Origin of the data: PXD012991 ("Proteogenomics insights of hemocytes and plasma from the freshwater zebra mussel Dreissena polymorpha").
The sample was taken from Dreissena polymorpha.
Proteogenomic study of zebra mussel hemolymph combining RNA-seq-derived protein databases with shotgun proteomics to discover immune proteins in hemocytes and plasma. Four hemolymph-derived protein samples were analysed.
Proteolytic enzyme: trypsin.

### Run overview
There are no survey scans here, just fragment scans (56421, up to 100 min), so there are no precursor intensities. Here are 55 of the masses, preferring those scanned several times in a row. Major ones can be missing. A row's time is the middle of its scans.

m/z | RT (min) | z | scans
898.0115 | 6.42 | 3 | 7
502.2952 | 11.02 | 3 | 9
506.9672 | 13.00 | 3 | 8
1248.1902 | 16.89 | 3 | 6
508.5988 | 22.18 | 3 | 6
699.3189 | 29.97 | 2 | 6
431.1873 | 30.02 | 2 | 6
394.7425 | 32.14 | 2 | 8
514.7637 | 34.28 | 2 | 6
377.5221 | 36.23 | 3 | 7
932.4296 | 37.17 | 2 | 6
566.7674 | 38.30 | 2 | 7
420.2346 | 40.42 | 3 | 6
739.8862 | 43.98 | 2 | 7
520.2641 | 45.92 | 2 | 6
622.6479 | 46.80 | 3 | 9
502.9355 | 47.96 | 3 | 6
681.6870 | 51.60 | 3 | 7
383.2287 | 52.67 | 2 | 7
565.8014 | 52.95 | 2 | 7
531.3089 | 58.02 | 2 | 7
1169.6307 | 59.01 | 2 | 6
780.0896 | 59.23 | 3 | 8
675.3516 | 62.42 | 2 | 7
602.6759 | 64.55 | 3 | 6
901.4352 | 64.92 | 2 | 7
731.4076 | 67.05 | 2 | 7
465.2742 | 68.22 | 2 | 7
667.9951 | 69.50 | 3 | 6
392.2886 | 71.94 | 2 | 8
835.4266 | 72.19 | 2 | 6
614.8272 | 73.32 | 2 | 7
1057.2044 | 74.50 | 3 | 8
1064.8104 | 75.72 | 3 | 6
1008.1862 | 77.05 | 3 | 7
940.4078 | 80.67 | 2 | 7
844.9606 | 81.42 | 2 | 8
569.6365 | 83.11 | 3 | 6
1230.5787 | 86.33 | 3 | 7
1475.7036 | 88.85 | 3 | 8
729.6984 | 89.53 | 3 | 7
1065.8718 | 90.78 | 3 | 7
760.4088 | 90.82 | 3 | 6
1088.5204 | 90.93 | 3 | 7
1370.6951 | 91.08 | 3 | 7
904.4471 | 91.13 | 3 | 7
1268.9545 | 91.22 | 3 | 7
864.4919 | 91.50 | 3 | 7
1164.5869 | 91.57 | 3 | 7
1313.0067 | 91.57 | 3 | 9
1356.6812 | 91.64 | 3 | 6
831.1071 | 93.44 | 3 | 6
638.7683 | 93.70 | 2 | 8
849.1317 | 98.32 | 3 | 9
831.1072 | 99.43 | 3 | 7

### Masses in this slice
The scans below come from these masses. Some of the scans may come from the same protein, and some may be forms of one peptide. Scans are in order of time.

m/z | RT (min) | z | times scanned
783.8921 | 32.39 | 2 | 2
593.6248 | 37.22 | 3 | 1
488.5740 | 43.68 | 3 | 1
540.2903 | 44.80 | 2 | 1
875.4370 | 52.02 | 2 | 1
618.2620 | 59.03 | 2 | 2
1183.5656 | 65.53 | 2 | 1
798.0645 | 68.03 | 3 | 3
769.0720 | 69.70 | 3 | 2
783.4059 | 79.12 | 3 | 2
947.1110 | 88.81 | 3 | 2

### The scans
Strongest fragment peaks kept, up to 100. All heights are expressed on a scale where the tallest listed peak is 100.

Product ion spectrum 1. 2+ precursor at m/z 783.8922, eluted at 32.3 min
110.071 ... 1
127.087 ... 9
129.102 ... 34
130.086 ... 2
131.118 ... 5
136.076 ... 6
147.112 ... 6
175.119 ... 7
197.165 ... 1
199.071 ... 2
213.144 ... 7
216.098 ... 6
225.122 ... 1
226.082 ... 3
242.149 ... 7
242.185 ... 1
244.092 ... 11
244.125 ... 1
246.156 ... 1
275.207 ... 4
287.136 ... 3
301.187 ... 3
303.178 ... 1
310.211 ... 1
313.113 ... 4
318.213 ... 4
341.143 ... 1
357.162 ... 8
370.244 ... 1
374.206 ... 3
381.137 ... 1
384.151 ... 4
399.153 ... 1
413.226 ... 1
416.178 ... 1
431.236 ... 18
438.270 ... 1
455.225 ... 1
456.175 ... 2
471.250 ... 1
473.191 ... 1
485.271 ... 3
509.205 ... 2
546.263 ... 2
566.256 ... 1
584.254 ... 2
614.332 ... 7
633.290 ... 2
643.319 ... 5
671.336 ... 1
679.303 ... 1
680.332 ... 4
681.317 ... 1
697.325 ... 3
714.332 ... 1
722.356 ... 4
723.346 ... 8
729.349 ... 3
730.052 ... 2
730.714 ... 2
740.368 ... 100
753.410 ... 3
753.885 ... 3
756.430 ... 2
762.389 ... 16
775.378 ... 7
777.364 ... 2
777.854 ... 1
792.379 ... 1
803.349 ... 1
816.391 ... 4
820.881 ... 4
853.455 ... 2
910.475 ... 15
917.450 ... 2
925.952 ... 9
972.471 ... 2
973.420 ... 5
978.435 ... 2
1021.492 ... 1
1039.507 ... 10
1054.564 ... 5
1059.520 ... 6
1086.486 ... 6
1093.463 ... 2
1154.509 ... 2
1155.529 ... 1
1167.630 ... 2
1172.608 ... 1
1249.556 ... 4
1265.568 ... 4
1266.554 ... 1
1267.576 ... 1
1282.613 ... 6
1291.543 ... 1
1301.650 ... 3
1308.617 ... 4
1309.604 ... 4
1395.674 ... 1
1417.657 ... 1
Peaks accounted for: nothing assigned
Best hit: no reliable match

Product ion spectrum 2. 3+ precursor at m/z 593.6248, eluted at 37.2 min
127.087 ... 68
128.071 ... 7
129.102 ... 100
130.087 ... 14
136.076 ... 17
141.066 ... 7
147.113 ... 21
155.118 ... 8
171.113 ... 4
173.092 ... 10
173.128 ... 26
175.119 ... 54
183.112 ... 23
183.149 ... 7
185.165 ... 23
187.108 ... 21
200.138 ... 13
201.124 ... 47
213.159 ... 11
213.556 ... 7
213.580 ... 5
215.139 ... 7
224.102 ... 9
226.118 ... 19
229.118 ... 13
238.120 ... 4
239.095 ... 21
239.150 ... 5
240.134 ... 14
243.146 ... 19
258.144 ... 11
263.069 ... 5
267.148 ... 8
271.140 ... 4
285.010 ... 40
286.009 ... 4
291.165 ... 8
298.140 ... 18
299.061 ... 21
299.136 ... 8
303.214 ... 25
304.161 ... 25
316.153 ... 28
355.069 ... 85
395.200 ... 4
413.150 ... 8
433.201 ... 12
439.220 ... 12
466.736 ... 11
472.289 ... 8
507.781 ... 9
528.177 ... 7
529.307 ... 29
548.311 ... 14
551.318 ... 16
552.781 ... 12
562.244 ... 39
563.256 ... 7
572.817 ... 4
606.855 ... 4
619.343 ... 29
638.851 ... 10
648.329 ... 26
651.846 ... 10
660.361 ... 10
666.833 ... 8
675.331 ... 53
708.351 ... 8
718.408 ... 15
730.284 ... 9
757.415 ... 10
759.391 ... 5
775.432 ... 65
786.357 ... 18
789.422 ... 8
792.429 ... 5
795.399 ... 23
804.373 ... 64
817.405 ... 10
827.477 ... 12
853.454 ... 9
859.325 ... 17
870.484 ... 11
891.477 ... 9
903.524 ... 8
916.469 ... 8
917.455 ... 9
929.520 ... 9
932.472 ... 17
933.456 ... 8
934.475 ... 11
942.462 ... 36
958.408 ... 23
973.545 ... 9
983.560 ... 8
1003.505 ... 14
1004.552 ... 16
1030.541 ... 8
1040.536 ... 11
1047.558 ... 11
Peaks accounted for:
175.119: y1
304.161: y2
433.201: y3
562.244: y4
675.331: y5
804.373: y6
932.472: y7
466.736: y7²⁺
1003.505: y8
666.833: y11²⁺
224.102: b3²⁺
552.781: b9²⁺
786.357: y6-H2O
1040.536: b9-CH4SO
Best hit: QK[Carbamyl]M[Oxidation]DLTAKELEEER [very likely]

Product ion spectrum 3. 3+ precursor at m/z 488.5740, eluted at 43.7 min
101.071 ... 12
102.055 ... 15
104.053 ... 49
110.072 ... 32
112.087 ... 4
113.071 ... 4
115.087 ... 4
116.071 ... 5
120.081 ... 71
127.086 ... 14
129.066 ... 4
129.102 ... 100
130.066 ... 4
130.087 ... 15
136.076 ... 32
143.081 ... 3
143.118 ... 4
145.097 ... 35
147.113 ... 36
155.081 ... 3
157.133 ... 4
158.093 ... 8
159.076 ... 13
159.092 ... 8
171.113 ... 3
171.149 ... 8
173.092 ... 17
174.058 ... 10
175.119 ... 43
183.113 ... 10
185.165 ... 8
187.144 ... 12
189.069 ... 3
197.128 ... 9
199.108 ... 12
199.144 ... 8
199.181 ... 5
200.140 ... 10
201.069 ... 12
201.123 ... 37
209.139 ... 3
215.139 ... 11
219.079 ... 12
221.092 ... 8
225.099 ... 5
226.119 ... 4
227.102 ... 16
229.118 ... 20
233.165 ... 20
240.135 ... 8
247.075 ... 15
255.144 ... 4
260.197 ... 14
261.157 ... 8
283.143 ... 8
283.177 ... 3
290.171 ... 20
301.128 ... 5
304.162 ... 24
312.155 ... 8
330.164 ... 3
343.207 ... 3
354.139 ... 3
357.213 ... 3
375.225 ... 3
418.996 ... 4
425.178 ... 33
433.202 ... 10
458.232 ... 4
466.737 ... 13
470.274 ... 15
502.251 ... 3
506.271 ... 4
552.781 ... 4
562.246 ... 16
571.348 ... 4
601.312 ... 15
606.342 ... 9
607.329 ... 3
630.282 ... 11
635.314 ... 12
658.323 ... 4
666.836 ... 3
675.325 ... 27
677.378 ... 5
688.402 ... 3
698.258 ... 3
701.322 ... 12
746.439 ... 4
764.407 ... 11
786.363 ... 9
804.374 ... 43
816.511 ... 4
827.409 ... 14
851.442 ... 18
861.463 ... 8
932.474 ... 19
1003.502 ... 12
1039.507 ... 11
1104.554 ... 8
Against scan 2, this peptide measures about 315.15 Da lighter. Shared peaks include scan 2's y3, y4, y5, y6, y7, y7²⁺, y8 and y11²⁺.
Peaks accounted for:
175.119: y1
304.162: y2
433.202: y3
562.246: y4
675.325: y5
804.374: y6
932.474: y7
466.737: y7²⁺
1003.502: y8
502.251: y8²⁺
1104.554: y9
552.781: y9²⁺
666.836: y11²⁺
247.075: b2
158.093: y1-NH3
786.363: y6-H2O
658.323: y11-NH3²⁺
219.079: a2
312.155: int. DLT-H2O
330.164: int. DLT
102.055: imm(E)
104.053: imm(M)
112.087: imm(R-NH3)
Best hit: MDLTAKELEEER [near certain]

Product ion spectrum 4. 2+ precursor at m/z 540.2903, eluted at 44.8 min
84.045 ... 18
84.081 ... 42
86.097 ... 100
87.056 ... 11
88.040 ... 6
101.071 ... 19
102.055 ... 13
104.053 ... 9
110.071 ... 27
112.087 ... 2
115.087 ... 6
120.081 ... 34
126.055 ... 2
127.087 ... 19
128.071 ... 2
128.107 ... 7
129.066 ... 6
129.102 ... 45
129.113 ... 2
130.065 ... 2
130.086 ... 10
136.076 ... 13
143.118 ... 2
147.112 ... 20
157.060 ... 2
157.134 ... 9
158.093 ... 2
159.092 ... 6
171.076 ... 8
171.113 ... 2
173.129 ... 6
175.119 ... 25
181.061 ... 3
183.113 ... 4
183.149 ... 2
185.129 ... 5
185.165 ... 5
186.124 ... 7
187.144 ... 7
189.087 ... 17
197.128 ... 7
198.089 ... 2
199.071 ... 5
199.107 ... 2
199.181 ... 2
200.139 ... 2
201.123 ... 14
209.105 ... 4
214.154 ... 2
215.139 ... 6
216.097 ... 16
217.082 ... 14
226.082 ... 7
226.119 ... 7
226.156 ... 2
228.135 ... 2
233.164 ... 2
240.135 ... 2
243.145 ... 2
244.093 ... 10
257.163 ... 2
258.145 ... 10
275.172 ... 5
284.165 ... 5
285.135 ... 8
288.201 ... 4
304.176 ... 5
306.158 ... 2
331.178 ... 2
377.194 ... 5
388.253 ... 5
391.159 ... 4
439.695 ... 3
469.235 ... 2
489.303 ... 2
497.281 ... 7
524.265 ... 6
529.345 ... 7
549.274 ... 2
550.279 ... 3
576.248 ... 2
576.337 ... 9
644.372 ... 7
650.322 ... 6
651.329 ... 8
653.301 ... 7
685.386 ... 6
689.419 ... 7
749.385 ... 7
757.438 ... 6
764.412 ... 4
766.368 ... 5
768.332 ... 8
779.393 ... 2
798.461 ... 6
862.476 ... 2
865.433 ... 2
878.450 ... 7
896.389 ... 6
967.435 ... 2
Peaks accounted for:
147.112: y1
275.172: y2
388.253: y3
489.303: y4
576.337: y5
689.419: y6
244.093: b2
391.159: b3
129.102: y1-H2O
130.086: y1-NH3
257.163: y2-H2O
258.145: y2-NH3
226.082: b2-H2O
87.056: a1
216.097: a2
84.045: imm(E-H2O)
84.081: imm(K-NH3)
86.097: imm(L/I)
101.071: imm(Q)
102.055: imm(E)
120.081: imm(F)
Best hit: NEFISTIQK [near certain]
Further peaks fit a co-eluting peptide: LAQDEFAMR (2+), giving y1 175.119, b2 185.129, y2 306.158, y3 377.194, y4 524.265, y6 768.332, y7 896.389, y8 967.435

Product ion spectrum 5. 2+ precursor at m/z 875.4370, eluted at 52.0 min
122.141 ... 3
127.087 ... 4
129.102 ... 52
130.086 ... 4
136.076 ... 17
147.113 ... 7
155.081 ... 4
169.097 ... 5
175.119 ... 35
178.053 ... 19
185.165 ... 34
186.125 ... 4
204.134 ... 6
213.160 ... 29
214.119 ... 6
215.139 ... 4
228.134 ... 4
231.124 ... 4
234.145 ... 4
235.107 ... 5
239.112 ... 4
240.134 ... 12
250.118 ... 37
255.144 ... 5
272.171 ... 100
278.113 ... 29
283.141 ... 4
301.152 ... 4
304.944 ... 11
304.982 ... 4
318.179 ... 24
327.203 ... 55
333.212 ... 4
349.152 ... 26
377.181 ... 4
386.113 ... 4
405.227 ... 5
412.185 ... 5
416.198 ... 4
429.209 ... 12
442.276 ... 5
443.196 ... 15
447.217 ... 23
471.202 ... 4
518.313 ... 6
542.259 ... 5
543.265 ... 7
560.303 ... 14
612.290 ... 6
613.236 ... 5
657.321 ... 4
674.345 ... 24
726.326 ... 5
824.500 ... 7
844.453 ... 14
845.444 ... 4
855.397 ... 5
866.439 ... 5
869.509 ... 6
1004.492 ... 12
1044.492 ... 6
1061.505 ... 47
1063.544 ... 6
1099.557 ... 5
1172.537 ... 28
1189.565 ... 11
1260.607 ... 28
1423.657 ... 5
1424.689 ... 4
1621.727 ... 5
Peaks accounted for: nothing assigned
Best hit: no confident match

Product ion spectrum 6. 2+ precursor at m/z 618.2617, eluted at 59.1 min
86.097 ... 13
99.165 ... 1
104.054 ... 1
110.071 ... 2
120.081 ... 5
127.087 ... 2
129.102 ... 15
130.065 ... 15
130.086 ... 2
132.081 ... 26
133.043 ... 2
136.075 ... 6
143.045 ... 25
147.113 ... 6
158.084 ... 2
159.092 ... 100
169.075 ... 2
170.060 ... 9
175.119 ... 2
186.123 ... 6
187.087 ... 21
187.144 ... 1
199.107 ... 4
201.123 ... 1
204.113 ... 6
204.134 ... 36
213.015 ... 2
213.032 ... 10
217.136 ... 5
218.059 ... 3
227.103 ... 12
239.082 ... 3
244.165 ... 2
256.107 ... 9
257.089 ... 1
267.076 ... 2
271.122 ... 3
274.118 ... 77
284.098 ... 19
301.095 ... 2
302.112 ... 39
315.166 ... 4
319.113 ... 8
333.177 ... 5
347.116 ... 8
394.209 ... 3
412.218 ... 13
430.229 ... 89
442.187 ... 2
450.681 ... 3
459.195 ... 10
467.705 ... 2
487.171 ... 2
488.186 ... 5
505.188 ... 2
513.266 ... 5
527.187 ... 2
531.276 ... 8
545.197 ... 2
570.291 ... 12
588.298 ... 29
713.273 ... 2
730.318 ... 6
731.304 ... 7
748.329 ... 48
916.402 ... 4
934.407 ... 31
Peaks accounted for:
147.113: y1
204.134: y2
333.177: y3
430.229: y4
531.276: y5
588.298: y6
748.329: y7
934.407: y8
467.705: y8²⁺
302.112: b2
129.102: y1-H2O
130.086: y1-NH3
186.123: y2-H2O
315.166: y3-H2O
412.218: y4-H2O
513.266: y5-H2O
570.291: y6-H2O
730.318: y7-H2O
731.304: y7-NH3
916.402: y8-H2O
459.195: y8-NH3²⁺
274.118: a2
199.107: int. TP
218.059: int. C[Carbamidomethyl]G
227.103: int. PE
347.116: int. WC[Carbamidomethyl]
505.188: int. WC[Carbamidomethyl]GT
133.043: imm(C(cam))
159.092: imm(W)
Best hit: DWWC[Carbamidomethyl]GTPEGK [near certain]

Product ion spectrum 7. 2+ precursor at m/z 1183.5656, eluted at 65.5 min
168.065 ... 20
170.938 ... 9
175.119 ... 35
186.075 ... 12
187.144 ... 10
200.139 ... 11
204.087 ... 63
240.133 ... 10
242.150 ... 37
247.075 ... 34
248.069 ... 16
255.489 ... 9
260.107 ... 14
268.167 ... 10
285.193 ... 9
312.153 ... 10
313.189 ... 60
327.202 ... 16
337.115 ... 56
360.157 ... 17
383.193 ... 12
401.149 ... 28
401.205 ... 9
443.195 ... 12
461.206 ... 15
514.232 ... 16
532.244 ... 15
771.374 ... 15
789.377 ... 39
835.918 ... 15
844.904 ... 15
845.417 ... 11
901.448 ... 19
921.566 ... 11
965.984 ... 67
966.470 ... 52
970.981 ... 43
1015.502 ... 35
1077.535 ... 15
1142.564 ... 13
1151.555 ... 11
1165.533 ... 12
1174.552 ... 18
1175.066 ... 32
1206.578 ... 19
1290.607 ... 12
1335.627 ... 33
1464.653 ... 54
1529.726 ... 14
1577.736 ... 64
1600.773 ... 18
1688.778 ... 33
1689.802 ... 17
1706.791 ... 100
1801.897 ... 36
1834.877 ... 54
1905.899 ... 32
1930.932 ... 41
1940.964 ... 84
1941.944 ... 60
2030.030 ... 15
Relative to scan 3, the neutral mass is about 902.42 Da heavier. Recurring here: scan 3's b2. Shifted by that mass: scan 3's y1 to 1077.535 (y10 here), y2 to 1206.578 (y11 here), y3 to 1335.627 (y12 here), y4 to 1464.653 (y13 here), y5 to 1577.736 (y14 here).
Peaks accounted for:
337.115: y3
1077.535: y10
1206.578: y11
1335.627: y12
1464.653: y13
1577.736: y14
1706.791: y15
1834.877: y16
1905.899: y17
247.075: b2
360.157: b3
461.206: b4
532.244: b5
789.377: b7
844.904: b15²⁺
1801.897: b16
901.448: b16²⁺
1930.932: b17
965.984: b17²⁺
2030.030: b18
1015.502: b18²⁺
1688.778: y15-H2O
443.195: b4-H2O
514.232: b5-H2O
771.374: b7-H2O
1600.773: b14-NH3
835.918: b15-H2O²⁺
1174.552: prec-H2O²⁺
1175.066: prec-NH3²⁺
200.139: int. AK
248.069: int. C[Carbamidomethyl]S
260.107: int. VC[Carbamidomethyl]
401.205: int. DLTA
Best hit: MDLTAKELEEERATALEVC[Carbamidomethyl]SA [near certain]

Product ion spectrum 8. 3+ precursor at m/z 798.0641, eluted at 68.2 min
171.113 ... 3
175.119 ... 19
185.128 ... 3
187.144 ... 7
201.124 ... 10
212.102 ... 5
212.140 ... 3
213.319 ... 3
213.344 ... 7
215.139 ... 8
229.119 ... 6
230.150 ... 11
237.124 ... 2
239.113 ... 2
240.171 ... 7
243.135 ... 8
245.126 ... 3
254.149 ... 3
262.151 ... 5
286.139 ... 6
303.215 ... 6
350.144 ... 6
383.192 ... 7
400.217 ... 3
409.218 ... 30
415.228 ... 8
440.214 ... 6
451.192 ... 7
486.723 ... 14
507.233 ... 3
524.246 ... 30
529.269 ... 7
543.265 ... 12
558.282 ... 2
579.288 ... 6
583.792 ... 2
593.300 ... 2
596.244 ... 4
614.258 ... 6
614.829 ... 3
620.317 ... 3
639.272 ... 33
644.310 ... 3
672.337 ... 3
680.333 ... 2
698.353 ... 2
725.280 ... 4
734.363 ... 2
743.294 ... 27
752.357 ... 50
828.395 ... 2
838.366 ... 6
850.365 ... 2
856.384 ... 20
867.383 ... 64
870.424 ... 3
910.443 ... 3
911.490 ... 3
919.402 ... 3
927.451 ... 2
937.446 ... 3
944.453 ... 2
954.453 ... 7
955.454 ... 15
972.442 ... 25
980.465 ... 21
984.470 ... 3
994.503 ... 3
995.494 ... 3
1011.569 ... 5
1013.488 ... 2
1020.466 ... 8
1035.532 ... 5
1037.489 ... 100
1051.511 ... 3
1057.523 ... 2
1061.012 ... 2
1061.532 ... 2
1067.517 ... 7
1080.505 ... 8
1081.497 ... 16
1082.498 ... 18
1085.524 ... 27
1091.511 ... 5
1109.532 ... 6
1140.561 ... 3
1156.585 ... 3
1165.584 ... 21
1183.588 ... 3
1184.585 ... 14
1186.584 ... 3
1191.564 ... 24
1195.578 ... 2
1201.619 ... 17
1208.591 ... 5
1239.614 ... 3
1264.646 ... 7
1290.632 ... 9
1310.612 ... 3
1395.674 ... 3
Peaks accounted for:
175.119: y1
262.151: y2
409.218: y3
524.246: y4
639.272: y5
752.357: y6
867.383: y7
980.465: y8
1037.489: y9
1208.591: y10
230.150: b2
579.288: b5
680.333: b6
972.442: b8
486.723: b8²⁺
1085.524: b9
543.265: b9²⁺
1184.585: b10
1109.532: b19²⁺
245.126: y2-NH3
1020.466: y9-NH3
1191.564: y10-NH3
1290.632: y11-NH3
212.140: b2-H2O
1067.517: b9-H2O
583.792: b10-H2O²⁺
698.353: b12-NH3²⁺
1057.523: a9
171.113: int. GL
201.124: int. LD-CO
215.139: int. EI-CO
229.119: int. LD
239.113: int. HT
243.135: int. EI
286.139: int. GLD
350.144: int. PDH
451.192: int. PDHT
614.258: int. PDHTY
743.294: int. PDHTYE
Best hit: TKPDHTYEIVK[Carbamyl]GLDIDDFSR [very likely]

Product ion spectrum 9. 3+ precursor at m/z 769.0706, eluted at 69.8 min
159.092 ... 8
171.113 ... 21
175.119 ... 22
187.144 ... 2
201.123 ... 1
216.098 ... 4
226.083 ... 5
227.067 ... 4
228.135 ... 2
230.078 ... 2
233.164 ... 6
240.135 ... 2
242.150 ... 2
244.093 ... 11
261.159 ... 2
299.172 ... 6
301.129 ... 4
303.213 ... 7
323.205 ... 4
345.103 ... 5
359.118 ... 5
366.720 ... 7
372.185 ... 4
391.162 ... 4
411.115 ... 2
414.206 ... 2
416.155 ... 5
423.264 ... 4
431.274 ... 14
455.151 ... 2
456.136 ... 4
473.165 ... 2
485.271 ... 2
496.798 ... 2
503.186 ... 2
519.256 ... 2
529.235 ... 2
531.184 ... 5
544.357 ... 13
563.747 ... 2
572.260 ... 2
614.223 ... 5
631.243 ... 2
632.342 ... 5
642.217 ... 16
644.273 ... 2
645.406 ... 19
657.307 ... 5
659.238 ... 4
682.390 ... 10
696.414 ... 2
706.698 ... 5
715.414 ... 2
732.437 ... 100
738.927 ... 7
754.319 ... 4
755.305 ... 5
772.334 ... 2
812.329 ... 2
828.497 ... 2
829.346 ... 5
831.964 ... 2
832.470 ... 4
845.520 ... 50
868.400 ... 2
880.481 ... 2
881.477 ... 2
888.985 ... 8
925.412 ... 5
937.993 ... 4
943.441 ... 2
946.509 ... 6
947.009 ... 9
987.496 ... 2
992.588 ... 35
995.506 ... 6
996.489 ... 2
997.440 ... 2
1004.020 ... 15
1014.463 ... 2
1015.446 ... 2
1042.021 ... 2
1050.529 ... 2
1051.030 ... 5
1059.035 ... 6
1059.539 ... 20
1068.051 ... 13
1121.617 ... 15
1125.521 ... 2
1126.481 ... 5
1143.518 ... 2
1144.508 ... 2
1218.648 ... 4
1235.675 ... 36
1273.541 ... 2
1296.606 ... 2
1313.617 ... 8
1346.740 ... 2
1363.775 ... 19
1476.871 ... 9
Peaks accounted for:
175.119: y1
303.213: y2
431.274: y3
544.357: y4
645.406: y5
323.205: y5²⁺
732.437: y6
366.720: y6²⁺
845.520: y7
423.264: y7²⁺
992.588: y8
496.798: y8²⁺
1121.617: y9
1235.675: y10
1363.775: y11
682.390: y11²⁺
1476.871: y12
738.927: y12²⁺
831.964: y13²⁺
888.985: y14²⁺
946.509: y15²⁺
1004.020: y16²⁺
1068.051: y17²⁺
171.113: b2
299.172: b3
414.206: b4
529.235: b5
829.346: b7
1313.617: b11
657.307: b11²⁺
715.414: y6-NH3
828.497: y7-NH3
1218.648: y10-NH3
1346.740: y11-NH3
880.481: y14-NH3²⁺
937.993: y15-NH3²⁺
995.506: y16-NH3²⁺
1059.035: y17-H2O²⁺
1059.539: y17-NH3²⁺
812.329: b7-NH3
925.412: b8-NH3
1296.606: b11-NH3
201.123: int. IS
216.098: int. QD-CO
228.135: int. VQ
230.078: int. DN
233.164: int. FI-CO
242.150: int. IQ
244.093: int. QD
261.159: int. FI
301.129: int. NW
345.103: int. DDN
359.118: int. QDD
372.185: int. KNE
391.162: int. NEF
416.155: int. DNW
473.165: int. QDDN
485.271: int. LKNE
519.256: int. KNEF
531.184: int. DDNW
159.092: imm(W)
832.470: y13²⁺+i
947.009: y15²⁺+i
Best hit: AVQDDNWLKNEFISTIQKR [near certain]

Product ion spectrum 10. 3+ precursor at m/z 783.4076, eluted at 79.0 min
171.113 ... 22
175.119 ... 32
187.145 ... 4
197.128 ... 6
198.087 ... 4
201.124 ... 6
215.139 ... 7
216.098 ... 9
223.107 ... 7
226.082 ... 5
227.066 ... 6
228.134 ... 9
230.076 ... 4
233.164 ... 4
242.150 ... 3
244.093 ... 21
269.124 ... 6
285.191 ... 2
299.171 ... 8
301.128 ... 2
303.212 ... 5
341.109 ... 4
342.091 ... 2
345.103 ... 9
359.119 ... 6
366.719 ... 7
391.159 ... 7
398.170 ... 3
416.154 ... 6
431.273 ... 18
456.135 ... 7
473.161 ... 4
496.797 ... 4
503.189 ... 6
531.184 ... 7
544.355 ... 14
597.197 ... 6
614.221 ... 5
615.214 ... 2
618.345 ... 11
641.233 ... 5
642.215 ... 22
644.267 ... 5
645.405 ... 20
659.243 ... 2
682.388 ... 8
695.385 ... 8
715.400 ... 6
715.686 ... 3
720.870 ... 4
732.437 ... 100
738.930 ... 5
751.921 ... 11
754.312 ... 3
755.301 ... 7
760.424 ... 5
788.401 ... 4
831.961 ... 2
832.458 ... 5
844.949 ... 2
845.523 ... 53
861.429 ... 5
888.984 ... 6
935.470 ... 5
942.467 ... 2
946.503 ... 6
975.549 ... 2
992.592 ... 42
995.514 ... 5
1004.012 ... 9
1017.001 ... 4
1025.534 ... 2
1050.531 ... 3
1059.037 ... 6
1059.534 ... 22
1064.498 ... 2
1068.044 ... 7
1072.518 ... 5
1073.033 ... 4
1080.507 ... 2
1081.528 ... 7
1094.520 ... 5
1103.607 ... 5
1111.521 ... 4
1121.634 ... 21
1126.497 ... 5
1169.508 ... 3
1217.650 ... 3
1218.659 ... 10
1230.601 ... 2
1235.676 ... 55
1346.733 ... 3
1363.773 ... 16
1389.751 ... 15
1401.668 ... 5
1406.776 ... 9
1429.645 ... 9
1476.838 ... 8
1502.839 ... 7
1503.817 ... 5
Peaks accounted for: nothing assigned
Best hit: unassigned

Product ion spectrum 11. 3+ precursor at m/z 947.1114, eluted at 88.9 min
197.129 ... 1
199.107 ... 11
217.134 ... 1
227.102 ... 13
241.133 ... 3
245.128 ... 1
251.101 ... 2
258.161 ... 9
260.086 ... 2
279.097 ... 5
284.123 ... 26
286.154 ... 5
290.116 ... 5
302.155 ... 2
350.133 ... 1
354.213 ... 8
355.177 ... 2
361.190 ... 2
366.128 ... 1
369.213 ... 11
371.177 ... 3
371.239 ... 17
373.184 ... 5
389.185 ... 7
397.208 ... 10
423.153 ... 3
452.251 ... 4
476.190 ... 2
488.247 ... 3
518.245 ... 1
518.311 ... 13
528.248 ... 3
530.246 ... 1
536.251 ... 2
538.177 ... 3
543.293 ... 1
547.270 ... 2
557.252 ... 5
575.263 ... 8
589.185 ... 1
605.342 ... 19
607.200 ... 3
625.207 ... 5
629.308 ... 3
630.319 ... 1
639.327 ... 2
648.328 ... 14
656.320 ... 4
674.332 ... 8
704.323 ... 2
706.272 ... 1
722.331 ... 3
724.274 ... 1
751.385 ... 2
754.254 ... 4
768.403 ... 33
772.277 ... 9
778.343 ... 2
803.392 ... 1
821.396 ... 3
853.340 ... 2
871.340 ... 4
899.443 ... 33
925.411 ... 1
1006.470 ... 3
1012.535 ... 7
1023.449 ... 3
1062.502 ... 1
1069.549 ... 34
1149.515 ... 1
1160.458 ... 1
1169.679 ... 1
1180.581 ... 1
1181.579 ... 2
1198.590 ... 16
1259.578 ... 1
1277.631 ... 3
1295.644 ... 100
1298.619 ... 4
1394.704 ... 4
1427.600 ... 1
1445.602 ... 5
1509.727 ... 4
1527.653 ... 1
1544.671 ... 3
Peaks accounted for:
371.239: y3
518.311: y4
605.342: y5
768.403: y6
899.443: y7
1012.535: y8
1069.549: y9
1198.590: y10
1295.644: y11
648.328: y11²⁺
1394.704: y12
1509.727: y13
286.154: b2
373.184: b3
575.263: b5
674.332: b6
821.396: b7
1023.449: b9
1445.602: b13
1544.671: b14
354.213: y3-NH3
751.385: y6-NH3
1180.581: y10-H2O
1181.579: y10-NH3
1277.631: y11-H2O
639.327: y11-H2O²⁺
355.177: b3-H2O
557.252: b5-H2O
656.320: b6-H2O
803.392: b7-H2O
1149.515: b11-H2O
1427.600: b13-H2O
258.161: a2
547.270: a5
197.129: int. VP
199.107: int. PE-CO
217.134: int. FP-CO
227.102: int. PE
245.128: int. FP
251.101: int. SY
260.086: int. SDG
279.097: int. YD
284.123: int. PEG
290.116: int. SMA
302.155: int. MAV
350.133: int. FSD
366.128: int. SYD
389.185: int. VSMA
397.208: int. PEGL
423.153: int. DGSY
528.248: int. PEGLM
Best hit: WVSMAVFSDGSYDVPEGLMYSFPVR [near certain]

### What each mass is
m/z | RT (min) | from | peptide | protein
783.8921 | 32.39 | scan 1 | unknown | -
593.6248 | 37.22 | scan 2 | QK[Carbamyl]M[Oxidation]DLTAKELEEER | Malate dehydrogenase (A0A9D4KTC6)
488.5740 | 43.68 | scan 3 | MDLTAKELEEER | Malate dehydrogenase (A0A9D4KTC6)
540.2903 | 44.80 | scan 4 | NEFISTIQK | Malate dehydrogenase (A0A9D4KTC6)
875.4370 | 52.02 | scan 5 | unknown | -
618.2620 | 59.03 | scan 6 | DWWC[Carbamidomethyl]GTPEGK | Malate dehydrogenase (A0A9D4KTC6)
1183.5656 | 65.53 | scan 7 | MDLTAKELEEERATALEVC[Carbamidomethyl]SA | Malate dehydrogenase (A0A9D4KTC6)
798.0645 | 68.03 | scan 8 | TKPDHTYEIVK[Carbamyl]GLDIDDFSR | Malate dehydrogenase (A0A9D4KTC6)
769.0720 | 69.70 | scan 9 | AVQDDNWLKNEFISTIQKR | Malate dehydrogenase (A0A9D4KTC6)
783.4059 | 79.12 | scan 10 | unknown | -
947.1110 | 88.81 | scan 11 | WVSMAVFSDGSYDVPEGLMYSFPVR | Malate dehydrogenase (A0A9D4KTC6)

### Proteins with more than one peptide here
- Scans 2, 3, 4, 6, 7, 8, 9 and 11: 8 peptides of Malate dehydrogenase (DPMN_087807, A0A9D4KTC6). These scans cover residues 212-230 and 256-333 of its 333 residues.